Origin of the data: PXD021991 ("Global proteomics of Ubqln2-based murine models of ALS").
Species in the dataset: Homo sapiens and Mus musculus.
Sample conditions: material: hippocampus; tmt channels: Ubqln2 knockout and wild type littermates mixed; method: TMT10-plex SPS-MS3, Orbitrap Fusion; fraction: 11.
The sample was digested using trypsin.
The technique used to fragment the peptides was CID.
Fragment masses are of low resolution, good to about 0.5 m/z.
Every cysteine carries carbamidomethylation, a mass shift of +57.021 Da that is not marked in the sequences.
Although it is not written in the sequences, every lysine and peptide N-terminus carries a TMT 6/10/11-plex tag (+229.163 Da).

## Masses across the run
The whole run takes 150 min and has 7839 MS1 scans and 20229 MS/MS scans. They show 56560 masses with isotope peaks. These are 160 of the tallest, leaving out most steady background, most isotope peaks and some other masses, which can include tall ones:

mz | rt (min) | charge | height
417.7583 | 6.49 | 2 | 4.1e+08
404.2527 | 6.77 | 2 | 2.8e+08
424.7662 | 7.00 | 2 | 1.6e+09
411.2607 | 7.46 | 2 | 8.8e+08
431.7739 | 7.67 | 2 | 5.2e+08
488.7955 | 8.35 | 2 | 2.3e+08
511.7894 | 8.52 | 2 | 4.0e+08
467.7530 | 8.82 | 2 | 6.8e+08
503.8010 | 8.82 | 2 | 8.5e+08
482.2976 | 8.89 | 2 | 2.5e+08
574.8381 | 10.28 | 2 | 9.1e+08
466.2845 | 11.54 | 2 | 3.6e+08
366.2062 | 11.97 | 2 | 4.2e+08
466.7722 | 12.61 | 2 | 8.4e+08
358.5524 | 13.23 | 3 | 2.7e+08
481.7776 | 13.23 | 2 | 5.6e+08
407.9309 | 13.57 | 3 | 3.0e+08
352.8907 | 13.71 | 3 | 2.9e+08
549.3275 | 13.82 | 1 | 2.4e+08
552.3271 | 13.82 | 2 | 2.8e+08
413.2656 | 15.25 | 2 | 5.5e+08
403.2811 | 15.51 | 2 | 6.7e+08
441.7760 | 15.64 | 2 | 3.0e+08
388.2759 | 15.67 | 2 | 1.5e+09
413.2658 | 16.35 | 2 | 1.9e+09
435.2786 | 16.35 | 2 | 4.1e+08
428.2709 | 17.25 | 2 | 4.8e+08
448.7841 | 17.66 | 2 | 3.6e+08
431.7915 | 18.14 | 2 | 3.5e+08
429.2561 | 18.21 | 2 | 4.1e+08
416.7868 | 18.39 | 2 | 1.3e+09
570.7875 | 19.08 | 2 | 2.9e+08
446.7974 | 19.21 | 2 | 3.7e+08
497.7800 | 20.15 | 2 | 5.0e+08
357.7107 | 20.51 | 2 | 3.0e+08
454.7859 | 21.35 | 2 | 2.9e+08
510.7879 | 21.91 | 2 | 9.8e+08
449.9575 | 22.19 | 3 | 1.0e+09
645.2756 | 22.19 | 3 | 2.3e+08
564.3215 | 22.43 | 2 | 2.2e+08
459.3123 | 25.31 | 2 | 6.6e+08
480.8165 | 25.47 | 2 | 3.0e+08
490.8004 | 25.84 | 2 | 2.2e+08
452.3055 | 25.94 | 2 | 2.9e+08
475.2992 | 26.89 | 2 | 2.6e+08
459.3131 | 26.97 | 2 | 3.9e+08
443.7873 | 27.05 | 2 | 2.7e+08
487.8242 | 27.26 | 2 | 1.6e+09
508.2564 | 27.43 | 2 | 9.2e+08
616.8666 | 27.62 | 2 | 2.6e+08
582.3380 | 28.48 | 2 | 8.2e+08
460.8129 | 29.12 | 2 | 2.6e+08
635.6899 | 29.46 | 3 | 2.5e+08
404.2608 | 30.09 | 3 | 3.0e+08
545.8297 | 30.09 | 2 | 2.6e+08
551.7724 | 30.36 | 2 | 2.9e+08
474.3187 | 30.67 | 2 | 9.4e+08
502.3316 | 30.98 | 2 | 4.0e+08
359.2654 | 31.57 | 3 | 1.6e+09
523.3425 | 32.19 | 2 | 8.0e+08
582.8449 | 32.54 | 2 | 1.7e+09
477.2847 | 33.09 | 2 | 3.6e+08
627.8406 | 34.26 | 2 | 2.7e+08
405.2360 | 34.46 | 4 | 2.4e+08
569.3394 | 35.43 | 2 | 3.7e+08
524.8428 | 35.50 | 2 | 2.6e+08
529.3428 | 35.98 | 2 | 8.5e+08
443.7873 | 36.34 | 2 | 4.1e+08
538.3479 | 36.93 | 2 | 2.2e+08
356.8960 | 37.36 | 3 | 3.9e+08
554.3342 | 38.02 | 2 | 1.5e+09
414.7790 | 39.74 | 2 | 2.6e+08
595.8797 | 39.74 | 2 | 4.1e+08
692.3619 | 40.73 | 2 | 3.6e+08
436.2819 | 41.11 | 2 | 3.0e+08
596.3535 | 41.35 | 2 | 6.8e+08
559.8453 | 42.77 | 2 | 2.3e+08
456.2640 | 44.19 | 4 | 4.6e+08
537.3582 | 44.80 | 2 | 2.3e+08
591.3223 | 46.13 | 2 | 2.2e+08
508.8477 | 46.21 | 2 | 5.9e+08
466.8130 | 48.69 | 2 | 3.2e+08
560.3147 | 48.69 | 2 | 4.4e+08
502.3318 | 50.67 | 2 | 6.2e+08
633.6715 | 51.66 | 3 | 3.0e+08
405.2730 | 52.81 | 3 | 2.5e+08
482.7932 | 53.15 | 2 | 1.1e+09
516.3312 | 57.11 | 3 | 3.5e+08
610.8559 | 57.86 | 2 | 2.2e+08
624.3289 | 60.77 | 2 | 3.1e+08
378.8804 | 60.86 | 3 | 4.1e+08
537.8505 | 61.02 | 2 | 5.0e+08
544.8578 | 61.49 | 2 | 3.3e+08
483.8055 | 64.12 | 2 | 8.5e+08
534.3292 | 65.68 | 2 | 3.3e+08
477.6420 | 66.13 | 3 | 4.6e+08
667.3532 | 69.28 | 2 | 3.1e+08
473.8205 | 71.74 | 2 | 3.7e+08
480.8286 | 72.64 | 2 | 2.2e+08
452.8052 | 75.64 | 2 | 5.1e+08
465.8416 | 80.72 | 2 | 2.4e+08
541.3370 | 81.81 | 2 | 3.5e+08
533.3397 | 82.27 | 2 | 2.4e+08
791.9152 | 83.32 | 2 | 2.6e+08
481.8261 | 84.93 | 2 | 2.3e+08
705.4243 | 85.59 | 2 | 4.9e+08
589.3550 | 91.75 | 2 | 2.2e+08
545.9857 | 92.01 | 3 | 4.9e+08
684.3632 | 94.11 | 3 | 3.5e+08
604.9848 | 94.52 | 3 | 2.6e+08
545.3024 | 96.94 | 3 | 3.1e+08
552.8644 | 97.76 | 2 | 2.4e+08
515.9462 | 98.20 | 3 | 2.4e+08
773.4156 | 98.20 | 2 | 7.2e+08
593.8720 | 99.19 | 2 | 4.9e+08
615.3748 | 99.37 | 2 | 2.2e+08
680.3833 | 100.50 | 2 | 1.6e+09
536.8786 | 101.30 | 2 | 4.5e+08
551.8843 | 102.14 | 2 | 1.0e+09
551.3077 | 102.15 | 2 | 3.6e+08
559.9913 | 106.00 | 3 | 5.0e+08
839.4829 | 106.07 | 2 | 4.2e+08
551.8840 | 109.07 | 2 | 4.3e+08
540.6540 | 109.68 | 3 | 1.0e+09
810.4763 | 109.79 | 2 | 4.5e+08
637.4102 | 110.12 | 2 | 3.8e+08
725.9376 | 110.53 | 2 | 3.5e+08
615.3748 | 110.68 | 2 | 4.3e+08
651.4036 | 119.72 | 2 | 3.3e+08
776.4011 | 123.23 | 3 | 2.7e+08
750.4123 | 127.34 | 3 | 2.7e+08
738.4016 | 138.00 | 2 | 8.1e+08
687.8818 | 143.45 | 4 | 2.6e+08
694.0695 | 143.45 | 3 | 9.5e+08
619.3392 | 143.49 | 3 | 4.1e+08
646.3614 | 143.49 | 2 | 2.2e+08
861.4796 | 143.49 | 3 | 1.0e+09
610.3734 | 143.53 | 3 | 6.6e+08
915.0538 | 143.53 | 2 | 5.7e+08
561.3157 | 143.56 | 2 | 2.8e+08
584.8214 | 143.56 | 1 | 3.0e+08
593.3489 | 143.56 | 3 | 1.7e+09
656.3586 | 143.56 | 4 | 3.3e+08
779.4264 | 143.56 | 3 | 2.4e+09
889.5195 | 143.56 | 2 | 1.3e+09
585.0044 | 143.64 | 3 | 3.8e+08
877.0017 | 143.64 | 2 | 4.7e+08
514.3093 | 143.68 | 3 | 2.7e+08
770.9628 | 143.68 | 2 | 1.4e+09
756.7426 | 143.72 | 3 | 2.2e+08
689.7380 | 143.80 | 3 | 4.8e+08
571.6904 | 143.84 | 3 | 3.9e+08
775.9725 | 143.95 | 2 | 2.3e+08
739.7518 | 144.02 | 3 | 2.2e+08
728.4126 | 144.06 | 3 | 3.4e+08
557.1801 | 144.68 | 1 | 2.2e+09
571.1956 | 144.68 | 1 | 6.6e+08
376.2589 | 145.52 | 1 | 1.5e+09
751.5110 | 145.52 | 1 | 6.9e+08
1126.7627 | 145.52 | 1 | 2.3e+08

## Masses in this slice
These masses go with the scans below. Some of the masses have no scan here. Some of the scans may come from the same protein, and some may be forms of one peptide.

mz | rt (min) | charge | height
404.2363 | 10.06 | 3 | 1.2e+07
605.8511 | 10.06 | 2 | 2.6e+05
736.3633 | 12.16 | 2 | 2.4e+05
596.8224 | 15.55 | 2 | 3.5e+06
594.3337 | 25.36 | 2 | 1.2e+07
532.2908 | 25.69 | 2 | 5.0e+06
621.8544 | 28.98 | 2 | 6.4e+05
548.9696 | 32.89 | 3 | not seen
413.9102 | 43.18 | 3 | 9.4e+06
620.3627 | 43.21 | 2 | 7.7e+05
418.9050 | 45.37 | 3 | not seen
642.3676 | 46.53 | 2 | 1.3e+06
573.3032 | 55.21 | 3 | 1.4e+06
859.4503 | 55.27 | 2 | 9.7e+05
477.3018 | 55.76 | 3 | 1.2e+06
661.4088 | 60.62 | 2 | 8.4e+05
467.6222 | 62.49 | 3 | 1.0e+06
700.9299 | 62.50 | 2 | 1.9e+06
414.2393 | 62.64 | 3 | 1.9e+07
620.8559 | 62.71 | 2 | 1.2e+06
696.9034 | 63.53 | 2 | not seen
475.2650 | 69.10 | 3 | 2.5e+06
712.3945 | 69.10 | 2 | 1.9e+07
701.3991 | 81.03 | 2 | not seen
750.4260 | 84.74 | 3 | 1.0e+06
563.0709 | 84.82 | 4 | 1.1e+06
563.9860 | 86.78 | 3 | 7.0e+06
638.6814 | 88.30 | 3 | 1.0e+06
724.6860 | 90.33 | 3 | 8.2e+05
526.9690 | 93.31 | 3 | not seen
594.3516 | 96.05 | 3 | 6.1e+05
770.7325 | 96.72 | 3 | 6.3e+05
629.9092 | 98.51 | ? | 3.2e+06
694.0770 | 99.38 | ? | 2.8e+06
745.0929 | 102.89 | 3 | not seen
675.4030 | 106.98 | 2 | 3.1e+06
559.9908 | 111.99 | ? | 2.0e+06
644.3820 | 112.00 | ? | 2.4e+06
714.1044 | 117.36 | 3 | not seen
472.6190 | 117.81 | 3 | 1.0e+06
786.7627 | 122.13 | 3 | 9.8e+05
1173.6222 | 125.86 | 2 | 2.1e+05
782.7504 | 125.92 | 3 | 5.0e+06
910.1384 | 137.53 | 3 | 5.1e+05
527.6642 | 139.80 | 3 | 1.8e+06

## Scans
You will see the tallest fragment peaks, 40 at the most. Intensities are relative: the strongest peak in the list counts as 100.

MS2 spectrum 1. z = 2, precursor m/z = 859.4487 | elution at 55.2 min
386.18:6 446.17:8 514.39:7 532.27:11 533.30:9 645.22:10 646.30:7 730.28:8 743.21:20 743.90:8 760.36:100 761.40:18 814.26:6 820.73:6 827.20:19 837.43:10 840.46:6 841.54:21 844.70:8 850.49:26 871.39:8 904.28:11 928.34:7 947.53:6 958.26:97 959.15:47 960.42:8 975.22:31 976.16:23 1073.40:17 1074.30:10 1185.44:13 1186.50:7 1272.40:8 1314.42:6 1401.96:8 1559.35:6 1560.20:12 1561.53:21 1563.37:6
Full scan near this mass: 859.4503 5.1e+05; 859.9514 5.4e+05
Labelled peaks:
y(4) 446.17
y(8) 814.26
y(9) 871.39
y(10) 958.26
y(11) 1073.40
y(13) 1314.42
b(3) 532.27
b(4) 645.22
b(5) 760.36
b(7) 904.28
b(8) 975.22
b(10) 1185.44
b(11) 1272.40
b(2)-H2O 386.18
a(8) 947.53
y(7) or b(5)-NH3 743.21
parent-H2O²⁺ 850.49
b(5) iso1 761.40
y(10) iso1 959.15
b(8) iso1 976.16
y(11) iso1 1074.30
Leading candidate: SSQLDSGAPLSPSSR
Estimated confidence: 99%

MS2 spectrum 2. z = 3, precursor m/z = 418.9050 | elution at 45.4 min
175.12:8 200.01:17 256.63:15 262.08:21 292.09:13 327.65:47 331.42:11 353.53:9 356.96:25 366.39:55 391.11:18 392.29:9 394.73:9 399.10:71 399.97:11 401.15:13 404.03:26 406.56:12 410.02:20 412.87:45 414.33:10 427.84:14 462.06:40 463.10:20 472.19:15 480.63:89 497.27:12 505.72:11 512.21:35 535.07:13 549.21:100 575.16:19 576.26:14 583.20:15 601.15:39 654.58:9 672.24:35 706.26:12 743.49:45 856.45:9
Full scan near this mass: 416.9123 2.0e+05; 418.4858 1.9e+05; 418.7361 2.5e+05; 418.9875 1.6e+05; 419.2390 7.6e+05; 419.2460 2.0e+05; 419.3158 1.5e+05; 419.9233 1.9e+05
Labelled peaks:
y(1) 175.12
y(2) 262.08
y(3) 399.10
y(3)²⁺ 200.01
y(4) 512.21
y(4)²⁺ 256.63
y(5) 583.20
y(5)²⁺ 292.09
y(6)²⁺ 327.65
b(2) 472.19
b(3) 601.15
b(4) 672.24
b(6) 856.45
b(7)²⁺ 497.27
parent-H2O³⁺ 412.87
y(3) iso1 399.97
Leading candidate: ELEAALHSR
Estimated confidence: 99%

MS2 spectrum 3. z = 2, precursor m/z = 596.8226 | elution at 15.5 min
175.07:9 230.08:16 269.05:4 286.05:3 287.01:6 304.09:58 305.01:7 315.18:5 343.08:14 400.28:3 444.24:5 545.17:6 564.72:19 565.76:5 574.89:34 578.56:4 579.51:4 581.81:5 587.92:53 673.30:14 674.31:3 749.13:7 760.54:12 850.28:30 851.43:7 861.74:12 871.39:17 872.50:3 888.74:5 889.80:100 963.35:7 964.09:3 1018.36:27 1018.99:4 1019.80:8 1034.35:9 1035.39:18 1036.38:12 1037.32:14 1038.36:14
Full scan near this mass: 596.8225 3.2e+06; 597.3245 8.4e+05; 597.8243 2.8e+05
Labelled peaks:
y(1) 175.07
y(2) 304.09
y(6) 749.13
y(7) 850.28
b(1) 343.08
b(2) 444.24
b(3) 545.17
b(4) 673.30
b(5) 760.54
b(7) 1018.36
y(2)-H2O 286.05
y(2)-NH3 287.01
b(6)-H2O 871.39
a(1) 315.18
parent-H2O²⁺ 587.92
b(4) iso1 674.31
y(7) iso1 851.43
Leading candidate: LTTQSEER
Estimated confidence: 99%

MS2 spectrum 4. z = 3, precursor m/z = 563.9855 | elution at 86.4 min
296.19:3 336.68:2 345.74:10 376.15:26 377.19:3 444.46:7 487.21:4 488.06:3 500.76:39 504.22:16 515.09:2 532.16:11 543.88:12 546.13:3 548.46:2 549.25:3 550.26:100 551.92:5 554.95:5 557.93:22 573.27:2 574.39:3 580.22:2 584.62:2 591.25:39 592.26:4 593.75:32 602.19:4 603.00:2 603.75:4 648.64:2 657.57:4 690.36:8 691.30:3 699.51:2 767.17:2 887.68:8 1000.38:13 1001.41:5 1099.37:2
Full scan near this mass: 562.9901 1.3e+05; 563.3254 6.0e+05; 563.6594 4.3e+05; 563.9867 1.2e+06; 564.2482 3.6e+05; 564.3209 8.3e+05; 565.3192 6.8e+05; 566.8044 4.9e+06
Labelled peaks:
y(1) 376.15
y(2) 504.22
y(3) 591.25
y(3)²⁺ 296.19
y(4) 690.36
y(4)²⁺ 345.74
b(7) 1000.38
b(7)²⁺ 500.76
b(8) 1099.37
b(8)²⁺ 550.26
b(9)²⁺ 593.75
y(2)-NH3 487.21
y(3)-H2O 573.27
parent-H2O³⁺ 557.93
y(1) iso1 377.19
y(3) iso1 592.26
y(4) iso1 691.30
b(7) iso1 1001.41
Leading candidate: DEINDALVSQK
Estimated confidence: 99%

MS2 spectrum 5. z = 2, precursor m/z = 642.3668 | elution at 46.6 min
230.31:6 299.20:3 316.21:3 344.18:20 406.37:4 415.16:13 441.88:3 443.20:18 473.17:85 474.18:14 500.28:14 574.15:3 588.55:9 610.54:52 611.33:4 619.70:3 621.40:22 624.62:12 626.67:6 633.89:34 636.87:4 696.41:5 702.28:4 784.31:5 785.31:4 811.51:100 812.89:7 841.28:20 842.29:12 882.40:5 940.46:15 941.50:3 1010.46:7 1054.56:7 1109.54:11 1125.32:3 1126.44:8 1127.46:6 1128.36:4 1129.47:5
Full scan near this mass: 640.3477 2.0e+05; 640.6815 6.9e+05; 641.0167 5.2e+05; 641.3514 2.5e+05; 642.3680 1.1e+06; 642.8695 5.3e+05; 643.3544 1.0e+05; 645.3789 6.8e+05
Labelled peaks:
y(4) 473.17
y(7) 784.31
y(8) 841.28
y(9) 940.46
b(1) 344.18
b(2) 443.20
b(3) 500.28
b(5) 696.41
b(6) 811.51
b(7) 882.40
b(8) 1010.46
b(9) 1109.54
a(1) 316.21
a(2) 415.16
y(4) iso1 474.18
y(8) iso1 842.29
y(9) iso1 941.50
Leading candidate: NVGPVDAQVR
Estimated confidence: 99%

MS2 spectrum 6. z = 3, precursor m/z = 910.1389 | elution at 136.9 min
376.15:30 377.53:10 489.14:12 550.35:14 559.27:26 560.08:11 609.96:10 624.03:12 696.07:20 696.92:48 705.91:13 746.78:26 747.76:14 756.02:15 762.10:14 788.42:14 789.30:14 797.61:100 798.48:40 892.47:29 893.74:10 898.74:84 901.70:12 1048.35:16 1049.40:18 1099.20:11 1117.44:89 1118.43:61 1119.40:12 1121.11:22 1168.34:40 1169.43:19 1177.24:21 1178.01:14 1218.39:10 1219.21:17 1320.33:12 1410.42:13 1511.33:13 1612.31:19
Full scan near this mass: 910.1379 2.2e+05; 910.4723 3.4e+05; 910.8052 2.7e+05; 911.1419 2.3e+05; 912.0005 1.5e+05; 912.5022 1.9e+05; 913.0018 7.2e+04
Labelled peaks:
y(1) 376.15
y(2) 489.14
y(5) 762.10
y(8) 1117.44
y(8)²⁺ 559.27
y(9) 1218.39
y(9)²⁺ 609.96
b(7) 1048.35
b(11)²⁺ 756.02
b(19)²⁺ 1177.24
b(11)-H2O²⁺ 746.78
b(12)-H2O²⁺ 797.61
b(19)-H2O²⁺ 1168.34
y(8) iso1 1118.43
Leading candidate: VVYDLDNPTYTTPEEGDTLK
Estimated confidence: 90%

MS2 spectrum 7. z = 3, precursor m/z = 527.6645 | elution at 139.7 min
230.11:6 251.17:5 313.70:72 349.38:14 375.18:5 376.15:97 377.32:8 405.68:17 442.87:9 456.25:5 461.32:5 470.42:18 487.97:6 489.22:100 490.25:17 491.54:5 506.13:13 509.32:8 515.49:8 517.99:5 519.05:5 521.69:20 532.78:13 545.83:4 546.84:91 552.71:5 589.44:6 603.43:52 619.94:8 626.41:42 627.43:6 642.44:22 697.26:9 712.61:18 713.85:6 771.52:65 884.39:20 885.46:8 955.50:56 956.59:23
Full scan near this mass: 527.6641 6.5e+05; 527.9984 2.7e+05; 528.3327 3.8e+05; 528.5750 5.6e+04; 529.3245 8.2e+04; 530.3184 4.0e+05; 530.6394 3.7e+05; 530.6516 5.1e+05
Labelled peaks:
y(1) 376.15
y(2) 489.22
y(3) 626.41
y(4) 697.26
y(4)²⁺ 349.38
y(5)²⁺ 405.68
y(6)²⁺ 470.42
y(9)²⁺ 619.94
b(2) 456.25
b(4) 642.44
b(5) 771.52
b(6) 884.39
b(6)²⁺ 442.87
b(7) 955.50
b(8)²⁺ 546.84
b(9)²⁺ 603.43
y(6)-H2O²⁺ 461.32
y(3)²⁺ or y(6)³⁺ 313.70
parent-H2O³⁺ 521.69
y(1) iso1 377.32
y(2) iso1 490.25
y(3) iso1 627.43
b(6) iso1 885.46
b(7) iso1 956.59
Leading candidate: LIGEELAHLK
Estimated confidence: 99%

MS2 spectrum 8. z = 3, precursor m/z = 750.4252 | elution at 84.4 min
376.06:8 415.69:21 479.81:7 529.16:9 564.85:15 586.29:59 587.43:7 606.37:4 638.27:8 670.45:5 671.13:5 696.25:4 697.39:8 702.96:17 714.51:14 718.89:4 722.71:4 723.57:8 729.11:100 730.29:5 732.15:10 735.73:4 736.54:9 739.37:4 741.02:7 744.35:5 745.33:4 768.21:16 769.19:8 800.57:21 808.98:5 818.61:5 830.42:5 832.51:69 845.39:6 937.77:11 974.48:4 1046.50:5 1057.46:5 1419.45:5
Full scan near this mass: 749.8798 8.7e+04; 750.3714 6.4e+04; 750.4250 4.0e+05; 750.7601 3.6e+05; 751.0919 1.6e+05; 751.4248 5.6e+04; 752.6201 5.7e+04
Labelled peaks:
y(1) 376.06
y(3) 586.29
y(4) 714.51
y(5) 845.39
y(6) 974.48
b(3) 830.42
b(3)²⁺ 415.69
b(5)²⁺ 479.81
b(6) 1057.46
b(6)²⁺ 529.16
b(7)²⁺ 564.85
b(8)²⁺ 638.27
b(9)²⁺ 702.96
b(11)²⁺ 832.51
b(13)²⁺ 937.77
b(2)-H2O or y(4)-NH3 697.39
b(10)²⁺ or y(12)²⁺ 768.21
parent-H2O³⁺ 744.35
Leading candidate: KQDGAVAM[+15.9949]EMQPLK
Estimated confidence: 99%

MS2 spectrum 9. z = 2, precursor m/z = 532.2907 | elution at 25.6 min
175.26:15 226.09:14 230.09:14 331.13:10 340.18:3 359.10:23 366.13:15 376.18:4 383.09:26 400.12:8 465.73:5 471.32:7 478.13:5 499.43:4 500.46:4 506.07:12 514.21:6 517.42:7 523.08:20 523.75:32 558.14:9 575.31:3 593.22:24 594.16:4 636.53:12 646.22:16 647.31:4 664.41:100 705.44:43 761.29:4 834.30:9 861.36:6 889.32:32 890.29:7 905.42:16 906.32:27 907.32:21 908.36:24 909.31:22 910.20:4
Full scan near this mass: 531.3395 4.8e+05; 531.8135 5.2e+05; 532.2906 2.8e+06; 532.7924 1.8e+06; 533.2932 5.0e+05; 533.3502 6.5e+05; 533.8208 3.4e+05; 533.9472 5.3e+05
Labelled peaks:
y(1) 175.26
y(3) 400.12
y(4) 471.32
y(5) 558.14
y(6) 705.44
b(1) 359.10
b(2) 506.07
b(3) 593.22
b(4) 664.41
b(5) 761.29
b(6) 889.32
y(3)-NH3 383.09
b(3)-H2O 575.31
b(4)-H2O 646.22
a(1) 331.13
a(2) 478.13
a(6) 861.36
parent-H2O²⁺ 523.08
b(3) iso1 594.16
b(4)-H2O iso1 647.31
b(6) iso1 890.29
Leading candidate: EFSAPQR
Estimated confidence: 99%

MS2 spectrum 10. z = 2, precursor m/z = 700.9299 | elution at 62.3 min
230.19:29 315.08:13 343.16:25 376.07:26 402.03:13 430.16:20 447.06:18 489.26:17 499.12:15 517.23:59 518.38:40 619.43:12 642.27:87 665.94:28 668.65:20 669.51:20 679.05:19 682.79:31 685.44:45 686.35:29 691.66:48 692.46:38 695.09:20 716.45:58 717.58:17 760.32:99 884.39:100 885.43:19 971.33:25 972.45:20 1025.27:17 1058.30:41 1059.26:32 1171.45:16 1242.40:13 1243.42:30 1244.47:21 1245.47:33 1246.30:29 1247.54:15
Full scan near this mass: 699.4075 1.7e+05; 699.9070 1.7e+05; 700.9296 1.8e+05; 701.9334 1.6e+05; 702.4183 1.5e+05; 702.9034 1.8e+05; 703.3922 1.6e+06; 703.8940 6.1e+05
Labelled peaks:
y(1) 376.07
y(2) 447.06
y(4) 619.43
y(5) 716.45
y(7) 884.39
y(8) 971.33
y(9) 1058.30
b(1) 343.16
b(2) 430.16
b(3) 517.23
b(5) 685.44
b(9) 1025.27
b(3)-H2O 499.12
a(1) 315.08
a(2) 402.03
a(3) 489.26
parent-H2O²⁺ 691.66
y(5) iso1 717.58
y(7) iso1 885.43
y(8) iso1 972.45
y(9) iso1 1059.26
Leading candidate: LSSPAPTAAK
Estimated confidence: 99%

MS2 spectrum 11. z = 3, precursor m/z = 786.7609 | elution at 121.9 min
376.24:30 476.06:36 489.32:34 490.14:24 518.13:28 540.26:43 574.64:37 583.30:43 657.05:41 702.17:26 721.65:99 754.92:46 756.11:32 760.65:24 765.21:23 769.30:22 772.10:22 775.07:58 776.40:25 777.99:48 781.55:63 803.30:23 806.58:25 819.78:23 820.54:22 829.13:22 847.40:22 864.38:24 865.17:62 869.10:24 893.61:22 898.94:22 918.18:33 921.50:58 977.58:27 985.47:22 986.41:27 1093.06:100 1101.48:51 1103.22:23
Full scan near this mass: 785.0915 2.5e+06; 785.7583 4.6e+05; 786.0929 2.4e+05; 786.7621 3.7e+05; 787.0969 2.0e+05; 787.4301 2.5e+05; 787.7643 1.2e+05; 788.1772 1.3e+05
Labelled peaks:
y(4) 518.13
y(6) 702.17
y(7) 803.30
y(14)²⁺ 776.40
b(5) 977.58
b(5)²⁺ 489.32
b(7)²⁺ 583.30
b(8)²⁺ 657.05
b(9)²⁺ 721.65
b(11)²⁺ 829.13
b(13)²⁺ 921.50
b(14)²⁺ 985.47
b(16)²⁺ 1093.06
b(4)-NH3 847.40
b(10)-H2O²⁺ 769.30
b(11)-H2O²⁺ 819.78
b(4) or b(12)²⁺ 864.38
Leading candidate: KYGGITSFENTAIEVDR
Estimated confidence: 99%

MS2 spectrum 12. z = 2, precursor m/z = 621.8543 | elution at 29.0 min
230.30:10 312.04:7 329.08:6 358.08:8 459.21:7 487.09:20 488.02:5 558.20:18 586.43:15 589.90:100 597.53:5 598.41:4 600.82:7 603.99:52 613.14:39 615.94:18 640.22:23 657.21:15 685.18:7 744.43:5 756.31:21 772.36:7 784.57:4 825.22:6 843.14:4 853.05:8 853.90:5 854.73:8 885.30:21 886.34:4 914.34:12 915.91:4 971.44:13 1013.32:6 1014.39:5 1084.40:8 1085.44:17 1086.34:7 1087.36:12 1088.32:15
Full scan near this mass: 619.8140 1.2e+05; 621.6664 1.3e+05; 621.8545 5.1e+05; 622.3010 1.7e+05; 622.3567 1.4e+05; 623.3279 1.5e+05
Labelled peaks:
y(3) 329.08
y(7) 657.21
y(8) 756.31
y(9) 885.30
b(1) 358.08
b(2) 487.09
b(4) 685.18
b(5) 772.36
b(7) 914.34
b(8) 971.44
y(3)-NH3 312.04
y(7)-NH3 640.22
b(6)-H2O 825.22
a(2) 459.21
y(6) or a(3) 558.20
parent-H2O²⁺ 613.14
b(2) iso1 488.02
Leading candidate: QEVVSAAGPR
Estimated confidence: 99%

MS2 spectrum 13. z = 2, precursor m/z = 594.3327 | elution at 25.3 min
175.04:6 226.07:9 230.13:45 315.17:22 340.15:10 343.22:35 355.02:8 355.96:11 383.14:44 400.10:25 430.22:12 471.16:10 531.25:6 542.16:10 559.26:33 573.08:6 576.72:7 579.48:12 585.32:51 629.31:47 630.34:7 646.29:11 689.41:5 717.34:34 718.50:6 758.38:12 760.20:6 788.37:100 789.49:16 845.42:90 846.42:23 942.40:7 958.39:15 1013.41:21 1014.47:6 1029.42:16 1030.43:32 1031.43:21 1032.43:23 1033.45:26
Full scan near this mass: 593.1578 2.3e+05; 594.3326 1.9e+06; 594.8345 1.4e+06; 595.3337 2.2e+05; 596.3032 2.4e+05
Labelled peaks:
y(1) 175.04
y(4) 400.10
y(5) 471.16
y(6) 542.16
y(7) 629.31
y(8) 758.38
y(9) 845.42
b(1) 343.22
b(2) 430.22
b(3) 559.26
b(4) 646.29
b(5) 717.34
b(6) 788.37
b(8) 942.40
b(9) 1013.41
y(4)-NH3 383.14
a(1) 315.17
a(3) 531.25
a(5) 689.41
parent-H2O²⁺ 585.32
y(7) iso1 630.34
b(5) iso1 718.50
b(6) iso1 789.49
y(9) iso1 846.42
b(9) iso1 1014.47
Leading candidate: ISESAAPGAR
Estimated confidence: 99%

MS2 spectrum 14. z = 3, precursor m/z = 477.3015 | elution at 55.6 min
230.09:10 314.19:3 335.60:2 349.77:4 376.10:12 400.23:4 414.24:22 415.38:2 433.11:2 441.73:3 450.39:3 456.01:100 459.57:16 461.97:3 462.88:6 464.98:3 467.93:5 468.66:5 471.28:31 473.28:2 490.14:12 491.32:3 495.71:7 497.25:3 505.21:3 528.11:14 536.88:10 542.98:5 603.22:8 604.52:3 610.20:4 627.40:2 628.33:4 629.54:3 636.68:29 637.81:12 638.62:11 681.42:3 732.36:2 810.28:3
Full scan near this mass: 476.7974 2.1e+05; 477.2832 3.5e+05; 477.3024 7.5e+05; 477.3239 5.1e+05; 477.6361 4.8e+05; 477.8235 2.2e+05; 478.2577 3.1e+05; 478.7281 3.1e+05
Labelled peaks:
y(1) 376.10
y(2) 490.14
y(3) 603.22
y(4) 732.36
b(3) 627.40
b(4)²⁺ 349.77
b(5)²⁺ 414.24
b(7)²⁺ 528.11
b(2)-NH3 497.25
y(2) iso1 491.32
Leading candidate: RQLAELNK
Estimated confidence: 99%

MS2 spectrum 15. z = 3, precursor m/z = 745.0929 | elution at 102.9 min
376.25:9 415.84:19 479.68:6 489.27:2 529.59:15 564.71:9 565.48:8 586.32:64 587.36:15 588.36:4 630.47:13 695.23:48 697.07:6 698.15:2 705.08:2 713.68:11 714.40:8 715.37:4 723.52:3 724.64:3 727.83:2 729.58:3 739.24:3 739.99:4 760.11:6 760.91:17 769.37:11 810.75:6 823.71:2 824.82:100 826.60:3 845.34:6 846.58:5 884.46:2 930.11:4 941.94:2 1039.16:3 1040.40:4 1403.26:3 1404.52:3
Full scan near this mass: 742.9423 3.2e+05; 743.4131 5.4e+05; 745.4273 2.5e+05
Against scan 8, the neutral mass is about 16.00 Da lighter. The peaks in common include that scan's b(3)²⁺, b(5)²⁺, b(6)²⁺, b(7)²⁺, y(1), y(3), y(4) and y(5). Shifted by that mass, divided by the ion's charge: that scan's b(8)²⁺ to 630.47, b(9)²⁺ to 695.23, b(11)²⁺ to 824.82.
Labelled peaks:
y(1) 376.25
y(2) 489.27
y(3) 586.32
y(4) 714.40
y(5) 845.34
b(3)²⁺ 415.84
b(5)²⁺ 479.68
b(6)²⁺ 529.59
b(7)²⁺ 564.71
b(8)²⁺ 630.47
b(9)²⁺ 695.23
b(11)²⁺ 824.82
Leading candidate: KQDGAVAMEMQPLK
Estimated confidence: 99%

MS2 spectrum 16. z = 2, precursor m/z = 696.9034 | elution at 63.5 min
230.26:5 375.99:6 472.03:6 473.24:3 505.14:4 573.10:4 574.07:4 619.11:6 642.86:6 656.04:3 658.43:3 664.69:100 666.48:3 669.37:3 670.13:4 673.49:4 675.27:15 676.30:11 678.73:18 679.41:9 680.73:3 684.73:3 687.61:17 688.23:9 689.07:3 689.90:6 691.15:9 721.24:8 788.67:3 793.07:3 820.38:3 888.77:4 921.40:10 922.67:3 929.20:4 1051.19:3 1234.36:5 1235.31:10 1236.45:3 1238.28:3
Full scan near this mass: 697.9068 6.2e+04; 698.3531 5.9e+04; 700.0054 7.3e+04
Labelled peaks:
y(1) 375.99
y(2) 505.14
y(4) 721.24
y(5) 820.38
y(6) 921.40
b(2) 472.03
b(3) 573.10
parent-H2O²⁺ 687.61
Leading candidate: LETVSEEK
Estimated confidence: 85%
Alternative assignments: IETESEVK, 10%
The fragments do not clearly separate these candidates.

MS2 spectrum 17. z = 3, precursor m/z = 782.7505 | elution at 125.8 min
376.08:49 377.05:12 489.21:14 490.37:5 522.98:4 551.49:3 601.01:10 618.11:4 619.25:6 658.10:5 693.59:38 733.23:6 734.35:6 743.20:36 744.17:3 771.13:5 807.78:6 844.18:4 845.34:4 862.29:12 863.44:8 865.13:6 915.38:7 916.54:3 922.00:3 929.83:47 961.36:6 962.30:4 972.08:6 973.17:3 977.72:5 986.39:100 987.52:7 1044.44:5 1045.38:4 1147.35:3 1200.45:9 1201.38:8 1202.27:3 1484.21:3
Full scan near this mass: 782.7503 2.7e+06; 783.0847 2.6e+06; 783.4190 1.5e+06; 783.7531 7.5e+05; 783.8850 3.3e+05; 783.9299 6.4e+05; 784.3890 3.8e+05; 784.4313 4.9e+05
Labelled peaks:
y(1) 376.08
y(2) 489.21
y(3) 618.11
y(4) 733.23
y(5) 862.29
y(6) 961.36
b(3) 619.25
b(6) 915.38
b(7) 1044.44
b(9) 1200.45
b(9)²⁺ 601.01
b(11)²⁺ 693.59
b(12)²⁺ 743.20
b(15)²⁺ 929.83
b(16)²⁺ 986.39
y(5)-NH3 845.34
y(2) iso1 490.37
y(5) iso1 863.44
b(6) iso1 916.54
y(6) iso1 962.30
b(9) iso1 1201.38
Leading candidate: FQNPQAEGVNAVEDEIK
Estimated confidence: 99%

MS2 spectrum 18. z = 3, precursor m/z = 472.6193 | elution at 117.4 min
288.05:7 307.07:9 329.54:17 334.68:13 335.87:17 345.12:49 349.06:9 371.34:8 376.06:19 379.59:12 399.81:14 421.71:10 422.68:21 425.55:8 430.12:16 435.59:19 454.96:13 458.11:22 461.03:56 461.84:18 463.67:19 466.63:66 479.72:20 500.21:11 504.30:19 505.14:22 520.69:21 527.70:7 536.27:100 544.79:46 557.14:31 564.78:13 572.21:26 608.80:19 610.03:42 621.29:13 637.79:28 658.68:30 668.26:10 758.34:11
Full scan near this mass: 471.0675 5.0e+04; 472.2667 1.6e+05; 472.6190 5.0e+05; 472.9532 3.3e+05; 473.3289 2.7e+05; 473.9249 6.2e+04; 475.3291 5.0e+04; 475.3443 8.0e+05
Labelled peaks:
y(2) 288.05
y(3) 345.12
y(4) 458.11
y(5) 572.21
y(7) 758.34
y(7)²⁺ 379.59
y(8)²⁺ 430.12
b(3) 557.14
b(6)²⁺ 422.68
b(7)²⁺ 479.72
b(8)²⁺ 536.27
b(9)²⁺ 564.78
b(10)²⁺ 621.29
parent-H2O³⁺ 466.63
Leading candidate: LTITGENLGLR
Estimated confidence: 99%

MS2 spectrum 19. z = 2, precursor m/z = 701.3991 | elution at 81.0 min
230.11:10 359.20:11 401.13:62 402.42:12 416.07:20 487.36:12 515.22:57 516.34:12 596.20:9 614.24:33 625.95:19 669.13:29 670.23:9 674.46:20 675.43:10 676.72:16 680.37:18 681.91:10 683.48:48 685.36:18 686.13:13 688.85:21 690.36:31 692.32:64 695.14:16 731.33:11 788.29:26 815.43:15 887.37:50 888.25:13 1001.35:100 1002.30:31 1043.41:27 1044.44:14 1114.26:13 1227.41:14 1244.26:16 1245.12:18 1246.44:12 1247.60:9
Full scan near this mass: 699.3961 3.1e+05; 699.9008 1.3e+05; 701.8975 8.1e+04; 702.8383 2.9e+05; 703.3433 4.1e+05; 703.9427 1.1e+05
Labelled peaks:
y(3) 401.13
y(7) 731.33
y(8) 788.29
y(9) 887.37
y(11) 1043.41
b(1) 359.20
b(2) 416.07
b(3) 515.22
b(4) 614.24
b(7) 815.43
b(9) 1001.35
b(11) 1227.41
b(4)-H2O 596.20
parent-H2O²⁺ 692.32
y(9) iso1 888.25
b(9) iso1 1002.30
y(11) iso1 1044.44
Leading candidate: EGVVGGSADLIR
Estimated confidence: 99%

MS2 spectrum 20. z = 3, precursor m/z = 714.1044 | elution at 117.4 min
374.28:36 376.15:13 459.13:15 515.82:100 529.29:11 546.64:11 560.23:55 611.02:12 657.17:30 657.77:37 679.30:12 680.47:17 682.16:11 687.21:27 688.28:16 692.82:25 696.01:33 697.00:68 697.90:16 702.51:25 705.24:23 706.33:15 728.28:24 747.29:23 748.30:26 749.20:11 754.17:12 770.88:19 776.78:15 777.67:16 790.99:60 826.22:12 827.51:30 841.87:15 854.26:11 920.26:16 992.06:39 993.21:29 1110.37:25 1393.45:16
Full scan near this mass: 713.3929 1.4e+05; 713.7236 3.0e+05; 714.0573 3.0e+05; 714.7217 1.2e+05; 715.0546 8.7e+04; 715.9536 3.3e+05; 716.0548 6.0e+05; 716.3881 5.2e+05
Labelled peaks:
y(1) 376.15
y(3) 560.23
y(4)²⁺ 459.13
y(5)²⁺ 515.82
y(8)²⁺ 657.77
y(11)²⁺ 770.88
y(13)²⁺ 841.87
b(3) 529.29
b(6) 728.28
b(7) 827.51
b(10) 1110.37
b(12)²⁺ 790.99
b(10)-H2O²⁺ 546.64
Leading candidate: DLAAGAVPAN[+0.9840]LKPSK
Estimated confidence: 98%

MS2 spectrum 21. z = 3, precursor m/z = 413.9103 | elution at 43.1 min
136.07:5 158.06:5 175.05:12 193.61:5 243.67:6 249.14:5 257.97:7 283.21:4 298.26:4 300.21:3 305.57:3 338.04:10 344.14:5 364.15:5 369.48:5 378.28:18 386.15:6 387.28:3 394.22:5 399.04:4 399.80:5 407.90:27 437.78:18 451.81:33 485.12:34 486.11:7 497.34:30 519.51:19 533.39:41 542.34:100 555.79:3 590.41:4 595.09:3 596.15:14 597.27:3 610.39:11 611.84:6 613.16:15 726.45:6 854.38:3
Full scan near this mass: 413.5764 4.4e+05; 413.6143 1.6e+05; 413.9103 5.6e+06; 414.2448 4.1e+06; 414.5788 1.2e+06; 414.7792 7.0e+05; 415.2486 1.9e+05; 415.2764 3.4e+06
Labelled peaks:
y(1) 175.05
y(2) 338.04
y(3) 485.12
y(4) 613.16
y(6) 854.38
b(1) 386.15
b(1)²⁺ 193.61
b(4)²⁺ 378.28
b(5)²⁺ 451.81
b(6)²⁺ 533.39
y(1)-NH3 158.06
y(4)-NH3 596.15
b(3)-NH3 610.39
parent-H2O³⁺ 407.90
imm Y 136.07
y(3) iso1 486.11
y(4)-NH3 iso1 597.27
Leading candidate: RQLQFYR
Estimated confidence: 99%

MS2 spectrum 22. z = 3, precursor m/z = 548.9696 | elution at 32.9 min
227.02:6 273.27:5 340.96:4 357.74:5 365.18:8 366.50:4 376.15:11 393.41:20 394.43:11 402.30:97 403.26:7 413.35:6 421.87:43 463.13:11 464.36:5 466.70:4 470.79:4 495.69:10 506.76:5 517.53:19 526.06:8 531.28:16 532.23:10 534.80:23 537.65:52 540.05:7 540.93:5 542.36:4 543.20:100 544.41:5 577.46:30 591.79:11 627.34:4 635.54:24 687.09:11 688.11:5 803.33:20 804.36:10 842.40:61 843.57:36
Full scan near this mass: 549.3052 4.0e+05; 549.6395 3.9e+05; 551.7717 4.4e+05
Labelled peaks:
y(1) 376.15
y(2) 463.13
y(5) 803.33
y(5)²⁺ 402.30
y(6)²⁺ 466.70
b(5) 842.40
b(5)²⁺ 421.87
b(7)²⁺ 534.80
b(8)²⁺ 591.79
b(9)²⁺ 635.54
parent-H2O³⁺ 543.20
y(5) iso1 804.36
b(5) iso1 843.57
Leading candidate: IQENQPENSK
Estimated confidence: 98%

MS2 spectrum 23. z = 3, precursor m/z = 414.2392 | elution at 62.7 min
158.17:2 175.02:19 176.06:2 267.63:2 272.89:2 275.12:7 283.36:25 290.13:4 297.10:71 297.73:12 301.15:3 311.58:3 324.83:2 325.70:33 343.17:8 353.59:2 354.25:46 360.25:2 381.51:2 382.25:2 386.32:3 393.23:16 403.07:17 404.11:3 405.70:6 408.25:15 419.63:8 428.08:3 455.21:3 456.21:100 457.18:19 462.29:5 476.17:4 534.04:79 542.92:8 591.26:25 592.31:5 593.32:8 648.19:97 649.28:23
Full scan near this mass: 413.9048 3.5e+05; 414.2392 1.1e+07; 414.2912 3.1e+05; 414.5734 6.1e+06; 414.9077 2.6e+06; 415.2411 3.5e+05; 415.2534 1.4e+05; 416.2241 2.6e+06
Labelled peaks:
y(1) 175.02
y(2) 290.13
y(3) 403.07
y(4)²⁺ 267.63
y(5) 591.26
y(6) 648.19
y(7)²⁺ 393.23
b(1) 343.17
b(2) 456.21
b(3) 593.32
b(3)²⁺ 297.10
b(4)²⁺ 325.70
b(5)²⁺ 354.25
b(6)²⁺ 419.63
b(7)²⁺ 476.17
b(8)²⁺ or y(4) 534.04
parent-H2O³⁺ 408.25
y(3) iso1 404.11
b(2) iso1 457.18
y(5) iso1 592.31
y(6) iso1 649.28
Leading candidate: ILHGGMIDR
Estimated confidence: 99%

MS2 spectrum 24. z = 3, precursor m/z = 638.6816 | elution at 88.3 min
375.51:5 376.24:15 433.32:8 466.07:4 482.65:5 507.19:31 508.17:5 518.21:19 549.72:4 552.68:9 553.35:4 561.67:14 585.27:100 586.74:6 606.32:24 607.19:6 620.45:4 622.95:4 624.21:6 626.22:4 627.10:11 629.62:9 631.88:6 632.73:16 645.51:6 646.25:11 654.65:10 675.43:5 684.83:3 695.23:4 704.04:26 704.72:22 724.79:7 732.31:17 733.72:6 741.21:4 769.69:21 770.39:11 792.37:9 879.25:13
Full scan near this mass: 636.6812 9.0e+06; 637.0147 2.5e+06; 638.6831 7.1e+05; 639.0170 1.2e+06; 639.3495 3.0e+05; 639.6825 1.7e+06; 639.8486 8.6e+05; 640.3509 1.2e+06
Labelled peaks:
y(1) 376.24
y(2) 507.19
y(3) 606.32
y(4) 792.37
y(11)²⁺ 724.79
b(7)²⁺ 482.65
b(8)²⁺ 518.21
b(9)²⁺ 561.67
b(10)²⁺ 654.65
b(11)²⁺ 704.72
b(12)²⁺ 769.69
b(9)-H2O²⁺ 552.68
b(10)-NH3²⁺ or b(10)-H2O²⁺ 646.25
parent-H2O³⁺ 632.73
y(2) iso1 508.17
y(3) iso1 607.19
Leading candidate: VHPGETNASWVMK
Estimated confidence: 99%

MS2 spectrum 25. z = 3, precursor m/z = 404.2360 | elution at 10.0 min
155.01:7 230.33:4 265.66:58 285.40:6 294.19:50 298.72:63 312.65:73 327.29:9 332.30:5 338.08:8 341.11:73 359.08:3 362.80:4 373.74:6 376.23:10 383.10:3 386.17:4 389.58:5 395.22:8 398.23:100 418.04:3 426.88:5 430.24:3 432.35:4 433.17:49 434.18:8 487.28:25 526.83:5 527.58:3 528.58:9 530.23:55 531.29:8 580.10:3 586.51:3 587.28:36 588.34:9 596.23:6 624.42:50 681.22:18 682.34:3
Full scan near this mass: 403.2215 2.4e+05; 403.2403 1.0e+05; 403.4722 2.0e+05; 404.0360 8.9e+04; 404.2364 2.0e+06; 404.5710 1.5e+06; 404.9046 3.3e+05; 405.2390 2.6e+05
Labelled peaks:
y(1) 376.23
y(2) 433.17
y(3) 530.23
y(3)²⁺ 265.66
y(4) 587.28
y(4)²⁺ 294.19
y(5)²⁺ 362.80
y(7)²⁺ 426.88
b(2) 430.24
b(3) 487.28
b(4)²⁺ 312.65
b(5) 681.22
b(5)²⁺ 341.11
b(6)²⁺ 389.58
parent-H2O³⁺ 398.23
y(2) iso1 434.18
y(3) iso1 531.29
y(4) iso1 588.34
b(5) iso1 682.34
Leading candidate: EAGHGPGK
Estimated confidence: 99%

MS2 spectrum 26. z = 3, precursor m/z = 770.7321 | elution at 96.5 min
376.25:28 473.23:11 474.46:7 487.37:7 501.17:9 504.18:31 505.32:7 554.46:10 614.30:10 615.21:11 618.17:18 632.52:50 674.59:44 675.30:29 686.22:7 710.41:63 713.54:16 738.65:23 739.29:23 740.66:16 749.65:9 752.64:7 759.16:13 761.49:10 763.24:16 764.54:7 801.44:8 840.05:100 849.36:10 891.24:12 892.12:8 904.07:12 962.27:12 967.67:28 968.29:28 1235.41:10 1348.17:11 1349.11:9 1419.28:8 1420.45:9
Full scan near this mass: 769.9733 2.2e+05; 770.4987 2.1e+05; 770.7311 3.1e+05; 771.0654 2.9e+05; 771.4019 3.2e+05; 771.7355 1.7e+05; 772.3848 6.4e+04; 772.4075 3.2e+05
Labelled peaks:
y(1) 376.25
y(2) 504.18
y(3) 632.52
y(4) 763.24
y(5) 891.24
y(6) 962.27
b(4) 615.21
b(5) 686.22
b(6) 849.36
b(8)²⁺ 554.46
b(9) 1235.41
b(9)²⁺ 618.17
b(10)²⁺ 674.59
b(11)²⁺ 710.41
b(13)²⁺ 840.05
y(3)-H2O 614.30
parent-H2O³⁺ 764.54
y(2) iso1 505.32
y(5) iso1 892.12
Leading candidate: EQAGAYEEQLAQMQQK
Estimated confidence: 99%

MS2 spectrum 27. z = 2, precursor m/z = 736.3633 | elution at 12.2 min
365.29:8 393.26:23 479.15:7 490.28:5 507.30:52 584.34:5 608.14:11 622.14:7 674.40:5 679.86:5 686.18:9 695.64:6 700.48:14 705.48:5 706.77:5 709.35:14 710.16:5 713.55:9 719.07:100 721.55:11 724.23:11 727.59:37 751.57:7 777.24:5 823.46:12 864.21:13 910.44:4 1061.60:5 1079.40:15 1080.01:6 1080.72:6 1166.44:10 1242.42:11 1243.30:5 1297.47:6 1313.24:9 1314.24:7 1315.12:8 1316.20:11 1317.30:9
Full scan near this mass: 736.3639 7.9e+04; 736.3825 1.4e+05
Labelled peaks:
y(6) 777.24
y(7) 864.21
y(9) 1079.40
b(1) 393.26
b(3) 608.14
b(5) 823.46
b(6) 910.44
b(8) 1166.44
b(9) 1297.47
a(1) 365.29
parent-H2O²⁺ 727.59
Leading candidate: YSQSQSQQMR
Estimated confidence: 99%

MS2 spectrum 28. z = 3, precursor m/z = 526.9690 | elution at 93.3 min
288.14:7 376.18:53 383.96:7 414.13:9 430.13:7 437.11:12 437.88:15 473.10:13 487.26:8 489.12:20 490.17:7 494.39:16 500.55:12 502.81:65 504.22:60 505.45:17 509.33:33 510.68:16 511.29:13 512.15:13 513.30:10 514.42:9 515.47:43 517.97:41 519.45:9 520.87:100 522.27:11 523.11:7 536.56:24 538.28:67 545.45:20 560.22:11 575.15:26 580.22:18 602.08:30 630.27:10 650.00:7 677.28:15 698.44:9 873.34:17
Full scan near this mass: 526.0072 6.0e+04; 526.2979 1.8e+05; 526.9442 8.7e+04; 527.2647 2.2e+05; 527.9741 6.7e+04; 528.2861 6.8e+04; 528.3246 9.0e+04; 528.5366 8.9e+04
Labelled peaks:
y(1) 376.18
y(2) 504.22
y(3)²⁺ 288.14
b(2) 430.13
b(4) 630.27
b(6) 873.34
b(6)²⁺ 437.11
b(7)²⁺ 502.81
b(8)²⁺ 538.28
y(2)-NH3 487.26
a(3) 489.12
y(3) or y(8)²⁺ 575.15
parent-H2O³⁺ 520.87
Leading candidate: TVSLENMAQK
Estimated confidence: 99%

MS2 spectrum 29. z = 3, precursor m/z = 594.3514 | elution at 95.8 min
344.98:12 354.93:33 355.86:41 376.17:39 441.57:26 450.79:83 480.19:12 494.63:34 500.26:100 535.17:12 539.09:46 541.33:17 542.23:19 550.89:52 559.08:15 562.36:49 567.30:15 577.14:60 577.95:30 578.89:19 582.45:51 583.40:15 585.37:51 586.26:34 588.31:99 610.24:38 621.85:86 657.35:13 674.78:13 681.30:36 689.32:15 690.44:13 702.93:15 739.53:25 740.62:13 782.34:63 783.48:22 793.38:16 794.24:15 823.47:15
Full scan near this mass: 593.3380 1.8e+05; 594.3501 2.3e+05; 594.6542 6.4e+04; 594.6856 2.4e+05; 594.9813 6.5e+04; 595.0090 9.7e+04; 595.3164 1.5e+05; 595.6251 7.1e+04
Labelled peaks:
y(1) 376.17
y(2) 539.09
y(3) 610.24
y(4) 681.30
y(5) 782.34
b(6)²⁺ 450.79
b(7)²⁺ 500.26
b(8)²⁺ 550.89
b(10)²⁺ 621.85
y(6)²⁺ or b(6)-H2O²⁺ 441.57
parent-H2O³⁺ 588.31
y(5) iso1 783.48
Leading candidate: GLIYSHVTAAYK
Estimated confidence: 98%

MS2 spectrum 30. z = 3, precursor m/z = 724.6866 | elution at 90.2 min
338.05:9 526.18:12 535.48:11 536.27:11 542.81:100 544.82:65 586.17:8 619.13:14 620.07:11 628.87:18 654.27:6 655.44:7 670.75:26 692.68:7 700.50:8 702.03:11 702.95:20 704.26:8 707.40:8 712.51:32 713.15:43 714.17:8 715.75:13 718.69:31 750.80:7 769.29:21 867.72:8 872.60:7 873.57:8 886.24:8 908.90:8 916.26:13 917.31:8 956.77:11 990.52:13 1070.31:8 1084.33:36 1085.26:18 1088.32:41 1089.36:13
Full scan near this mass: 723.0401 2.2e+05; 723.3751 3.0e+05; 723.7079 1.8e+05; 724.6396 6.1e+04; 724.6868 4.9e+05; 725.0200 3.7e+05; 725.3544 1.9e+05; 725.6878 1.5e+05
Labelled peaks:
y(2) 338.05
y(4) 526.18
y(5) 654.27
y(6) 769.29
y(7) 916.26
y(9) 1084.33
y(9)²⁺ 542.81
y(10)²⁺ 586.17
y(12)²⁺ 700.50
b(8) 1088.32
b(8)²⁺ 544.82
b(10)²⁺ 628.87
b(14)²⁺ 867.72
b(12)-H2O²⁺ 750.80
b(15)-H2O²⁺ 908.90
b(16)-H2O²⁺ 990.52
parent-H2O³⁺ 718.69
y(7) iso1 917.31
y(9) iso1 1085.26
b(8) iso1 1089.36
Leading candidate: VLDTNDNSPAFDQSTYR
Estimated confidence: 99%

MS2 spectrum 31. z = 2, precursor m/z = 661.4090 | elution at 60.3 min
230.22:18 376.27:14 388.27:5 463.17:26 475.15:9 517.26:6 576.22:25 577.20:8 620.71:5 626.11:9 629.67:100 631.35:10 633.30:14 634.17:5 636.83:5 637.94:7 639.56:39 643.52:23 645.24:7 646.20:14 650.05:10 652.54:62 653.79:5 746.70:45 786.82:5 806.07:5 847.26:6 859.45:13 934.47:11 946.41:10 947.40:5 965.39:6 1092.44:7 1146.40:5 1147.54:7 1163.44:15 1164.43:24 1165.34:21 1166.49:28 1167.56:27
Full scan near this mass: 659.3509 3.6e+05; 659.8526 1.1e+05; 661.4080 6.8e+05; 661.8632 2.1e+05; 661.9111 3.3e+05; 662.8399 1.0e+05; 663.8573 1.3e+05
Labelled peaks:
y(1) 376.27
y(2) 463.17
y(7) 934.47
b(2) 388.27
b(3) 475.15
b(5) 633.30
b(7) 859.45
b(8) 946.41
b(4) or y(3) 576.22
parent-H2O²⁺ 652.54
b(5) iso1 634.17
b(8) iso1 947.40
Leading candidate: GTSTGIISK
Estimated confidence: 99%

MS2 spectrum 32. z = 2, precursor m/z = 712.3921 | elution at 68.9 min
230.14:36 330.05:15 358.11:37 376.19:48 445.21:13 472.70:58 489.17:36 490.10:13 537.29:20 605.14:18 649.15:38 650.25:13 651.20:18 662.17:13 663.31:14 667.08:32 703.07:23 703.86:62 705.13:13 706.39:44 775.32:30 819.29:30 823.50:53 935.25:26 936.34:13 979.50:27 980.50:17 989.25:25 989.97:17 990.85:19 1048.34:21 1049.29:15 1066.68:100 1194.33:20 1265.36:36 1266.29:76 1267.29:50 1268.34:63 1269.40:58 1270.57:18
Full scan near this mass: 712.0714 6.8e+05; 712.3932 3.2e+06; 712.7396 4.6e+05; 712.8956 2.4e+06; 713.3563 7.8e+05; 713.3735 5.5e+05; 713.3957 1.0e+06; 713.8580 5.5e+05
Labelled peaks:
y(1) 376.19
y(2) 489.17
y(3) 649.15
y(5) 819.29
y(6) 979.50
y(7) 1066.68
b(1) 358.11
b(2) 445.21
b(3) 605.14
b(4) 662.17
b(5) 775.32
b(6) 935.25
b(7) 1048.34
a(1) 330.05
parent-H2O²⁺ 703.07
y(2) iso1 490.10
y(3) iso1 650.25
b(6) iso1 936.34
y(6) iso1 980.50
b(7) iso1 1049.29
Leading candidate: QSCGLCLK
Estimated confidence: 99%

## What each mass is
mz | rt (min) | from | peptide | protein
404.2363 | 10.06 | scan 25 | EAGHGPGK | ATP2B3
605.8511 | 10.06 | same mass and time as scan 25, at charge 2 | EAGHGPGK | ATP2B3
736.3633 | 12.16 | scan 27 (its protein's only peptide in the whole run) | YSQSQSQQMR | Atp13a3 (rests on one peptide)
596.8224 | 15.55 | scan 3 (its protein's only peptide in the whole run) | LTTQSEER | Abca9 (rests on one peptide)
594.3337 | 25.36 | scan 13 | ISESAAPGAR | Pcdhgc5
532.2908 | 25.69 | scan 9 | EFSAPQR | Pcdhgc5
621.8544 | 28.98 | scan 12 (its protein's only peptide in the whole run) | QEVVSAAGPR | Rhbdf1 (rests on one peptide)
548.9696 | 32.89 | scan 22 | IQENQPENSK | Dst
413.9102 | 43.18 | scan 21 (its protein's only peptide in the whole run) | RQLQFYR | Kcnab2 (rests on one peptide)
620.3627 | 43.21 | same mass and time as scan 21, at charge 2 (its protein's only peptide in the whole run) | RQLQFYR | Kcnab2 (rests on one peptide)
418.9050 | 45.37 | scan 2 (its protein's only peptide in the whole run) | ELEAALHSR | Ankrd13d (rests on one peptide)
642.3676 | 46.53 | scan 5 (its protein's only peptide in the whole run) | NVGPVDAQVR | Dnajc24 (rests on one peptide)
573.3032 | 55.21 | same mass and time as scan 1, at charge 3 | SSQLDSGAPLSPSSR | Usp31
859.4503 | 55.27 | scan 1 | SSQLDSGAPLSPSSR | Usp31
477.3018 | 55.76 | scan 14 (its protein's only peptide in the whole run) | RQLAELNK | Ube2g1 (rests on one peptide)
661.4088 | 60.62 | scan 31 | GTSTGIISK | Mark1
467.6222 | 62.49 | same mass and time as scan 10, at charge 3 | LSSPAPTAAK | Usp31
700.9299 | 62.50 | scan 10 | LSSPAPTAAK | Usp31
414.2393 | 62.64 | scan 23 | ILHGGMIDR | Pals2
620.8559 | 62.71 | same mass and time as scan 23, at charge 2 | ILHGGMIDR | Pals2
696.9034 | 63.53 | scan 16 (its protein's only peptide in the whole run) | LETVSEEK | Ogfod2 (rests on one peptide)
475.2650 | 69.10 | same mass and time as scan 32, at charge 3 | QSCGLCLK | Plxna1
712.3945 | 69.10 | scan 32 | QSCGLCLK | Plxna1
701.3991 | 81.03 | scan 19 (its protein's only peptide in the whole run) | EGVVGGSADLIR | Rgl2 (rests on one peptide)
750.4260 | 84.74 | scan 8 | KQDGAVAM[+15.9949]EMQPLK | ATP2B3
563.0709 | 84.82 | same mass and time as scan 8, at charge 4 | KQDGAVAM[+15.9949]EMQPLK | ATP2B3
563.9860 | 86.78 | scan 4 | DEINDALVSQK | Mark1
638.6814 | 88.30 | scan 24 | VHPGETNASWVMK | Agtpbp1
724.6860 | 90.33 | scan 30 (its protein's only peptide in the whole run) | VLDTNDNSPAFDQSTYR | PCDHAC2 (rests on one peptide)
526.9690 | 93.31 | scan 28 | TVSLENMAQK | Dst
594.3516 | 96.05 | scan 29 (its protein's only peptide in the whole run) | GLIYSHVTAAYK | Cygb (rests on one peptide)
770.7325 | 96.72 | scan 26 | EQAGAYEEQLAQMQQK | Golga4
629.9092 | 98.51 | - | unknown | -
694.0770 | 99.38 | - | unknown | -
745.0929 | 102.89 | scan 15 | KQDGAVAMEMQPLK | ATP2B3
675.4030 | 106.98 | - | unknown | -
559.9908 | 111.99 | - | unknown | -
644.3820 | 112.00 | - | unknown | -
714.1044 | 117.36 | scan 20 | DLAAGAVPAN[+0.9840]LKPSK | Map1a
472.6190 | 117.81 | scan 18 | LTITGENLGLR | Plxna1
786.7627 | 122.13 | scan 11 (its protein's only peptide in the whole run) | KYGGITSFENTAIEVDR | Slc6a7 (rests on one peptide)
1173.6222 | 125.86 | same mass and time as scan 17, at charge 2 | FQNPQAEGVNAVEDEIK | Aak1
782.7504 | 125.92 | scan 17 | FQNPQAEGVNAVEDEIK | Aak1
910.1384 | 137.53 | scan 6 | VVYDLDNPTYTTPEEGDTLK | Agtpbp1
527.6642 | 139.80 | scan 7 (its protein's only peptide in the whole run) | LIGEELAHLK | Atxn3 (rests on one peptide)

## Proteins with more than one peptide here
- Scans 1 and 10: 2 peptides of ubiquitinyl hydrolase 1 (Usp31, E9Q6Y8). These scans cover residues 425-434 and 1305-1319 of its 1344 residues.
- Scans 4 and 31: 2 peptides of Serine/threonine-protein kinase MARK1 (Mark1, Q8VHJ5). These scans cover residues 347-357 and 647-655 of its 795 residues.
- Scans 6 and 24: 2 peptides of Cytosolic carboxypeptidase 1 (Agtpbp1, Q641K1). These scans cover residues 684-703 and 911-923 of its 1218 residues.
- Scans 8, 15 and 25: 2 peptides of Plasma membrane calcium-transporting ATPase 3 (ATP2B3, Q16720, Homo sapiens). These scans cover residues 322-335 and 1068-1075 of its 1220 residues.
- Scans 9 and 13: 2 peptides of Protocadherin gamma-C5 (Pcdhgc5, Q91XW9). These scans cover residues 142-151 and 572-578 of its 944 residues.
- Scans 18 and 32: 2 peptides of Plexin-A1 (Plxna1, P70206). These scans cover residues 812-819 and 880-890 of its 1894 residues.
- Scans 22 and 28: 2 peptides of Dystonin (Dst, Q91ZU6). These scans cover residues 1315-1324 and 4985-4994 of its 7393 residues.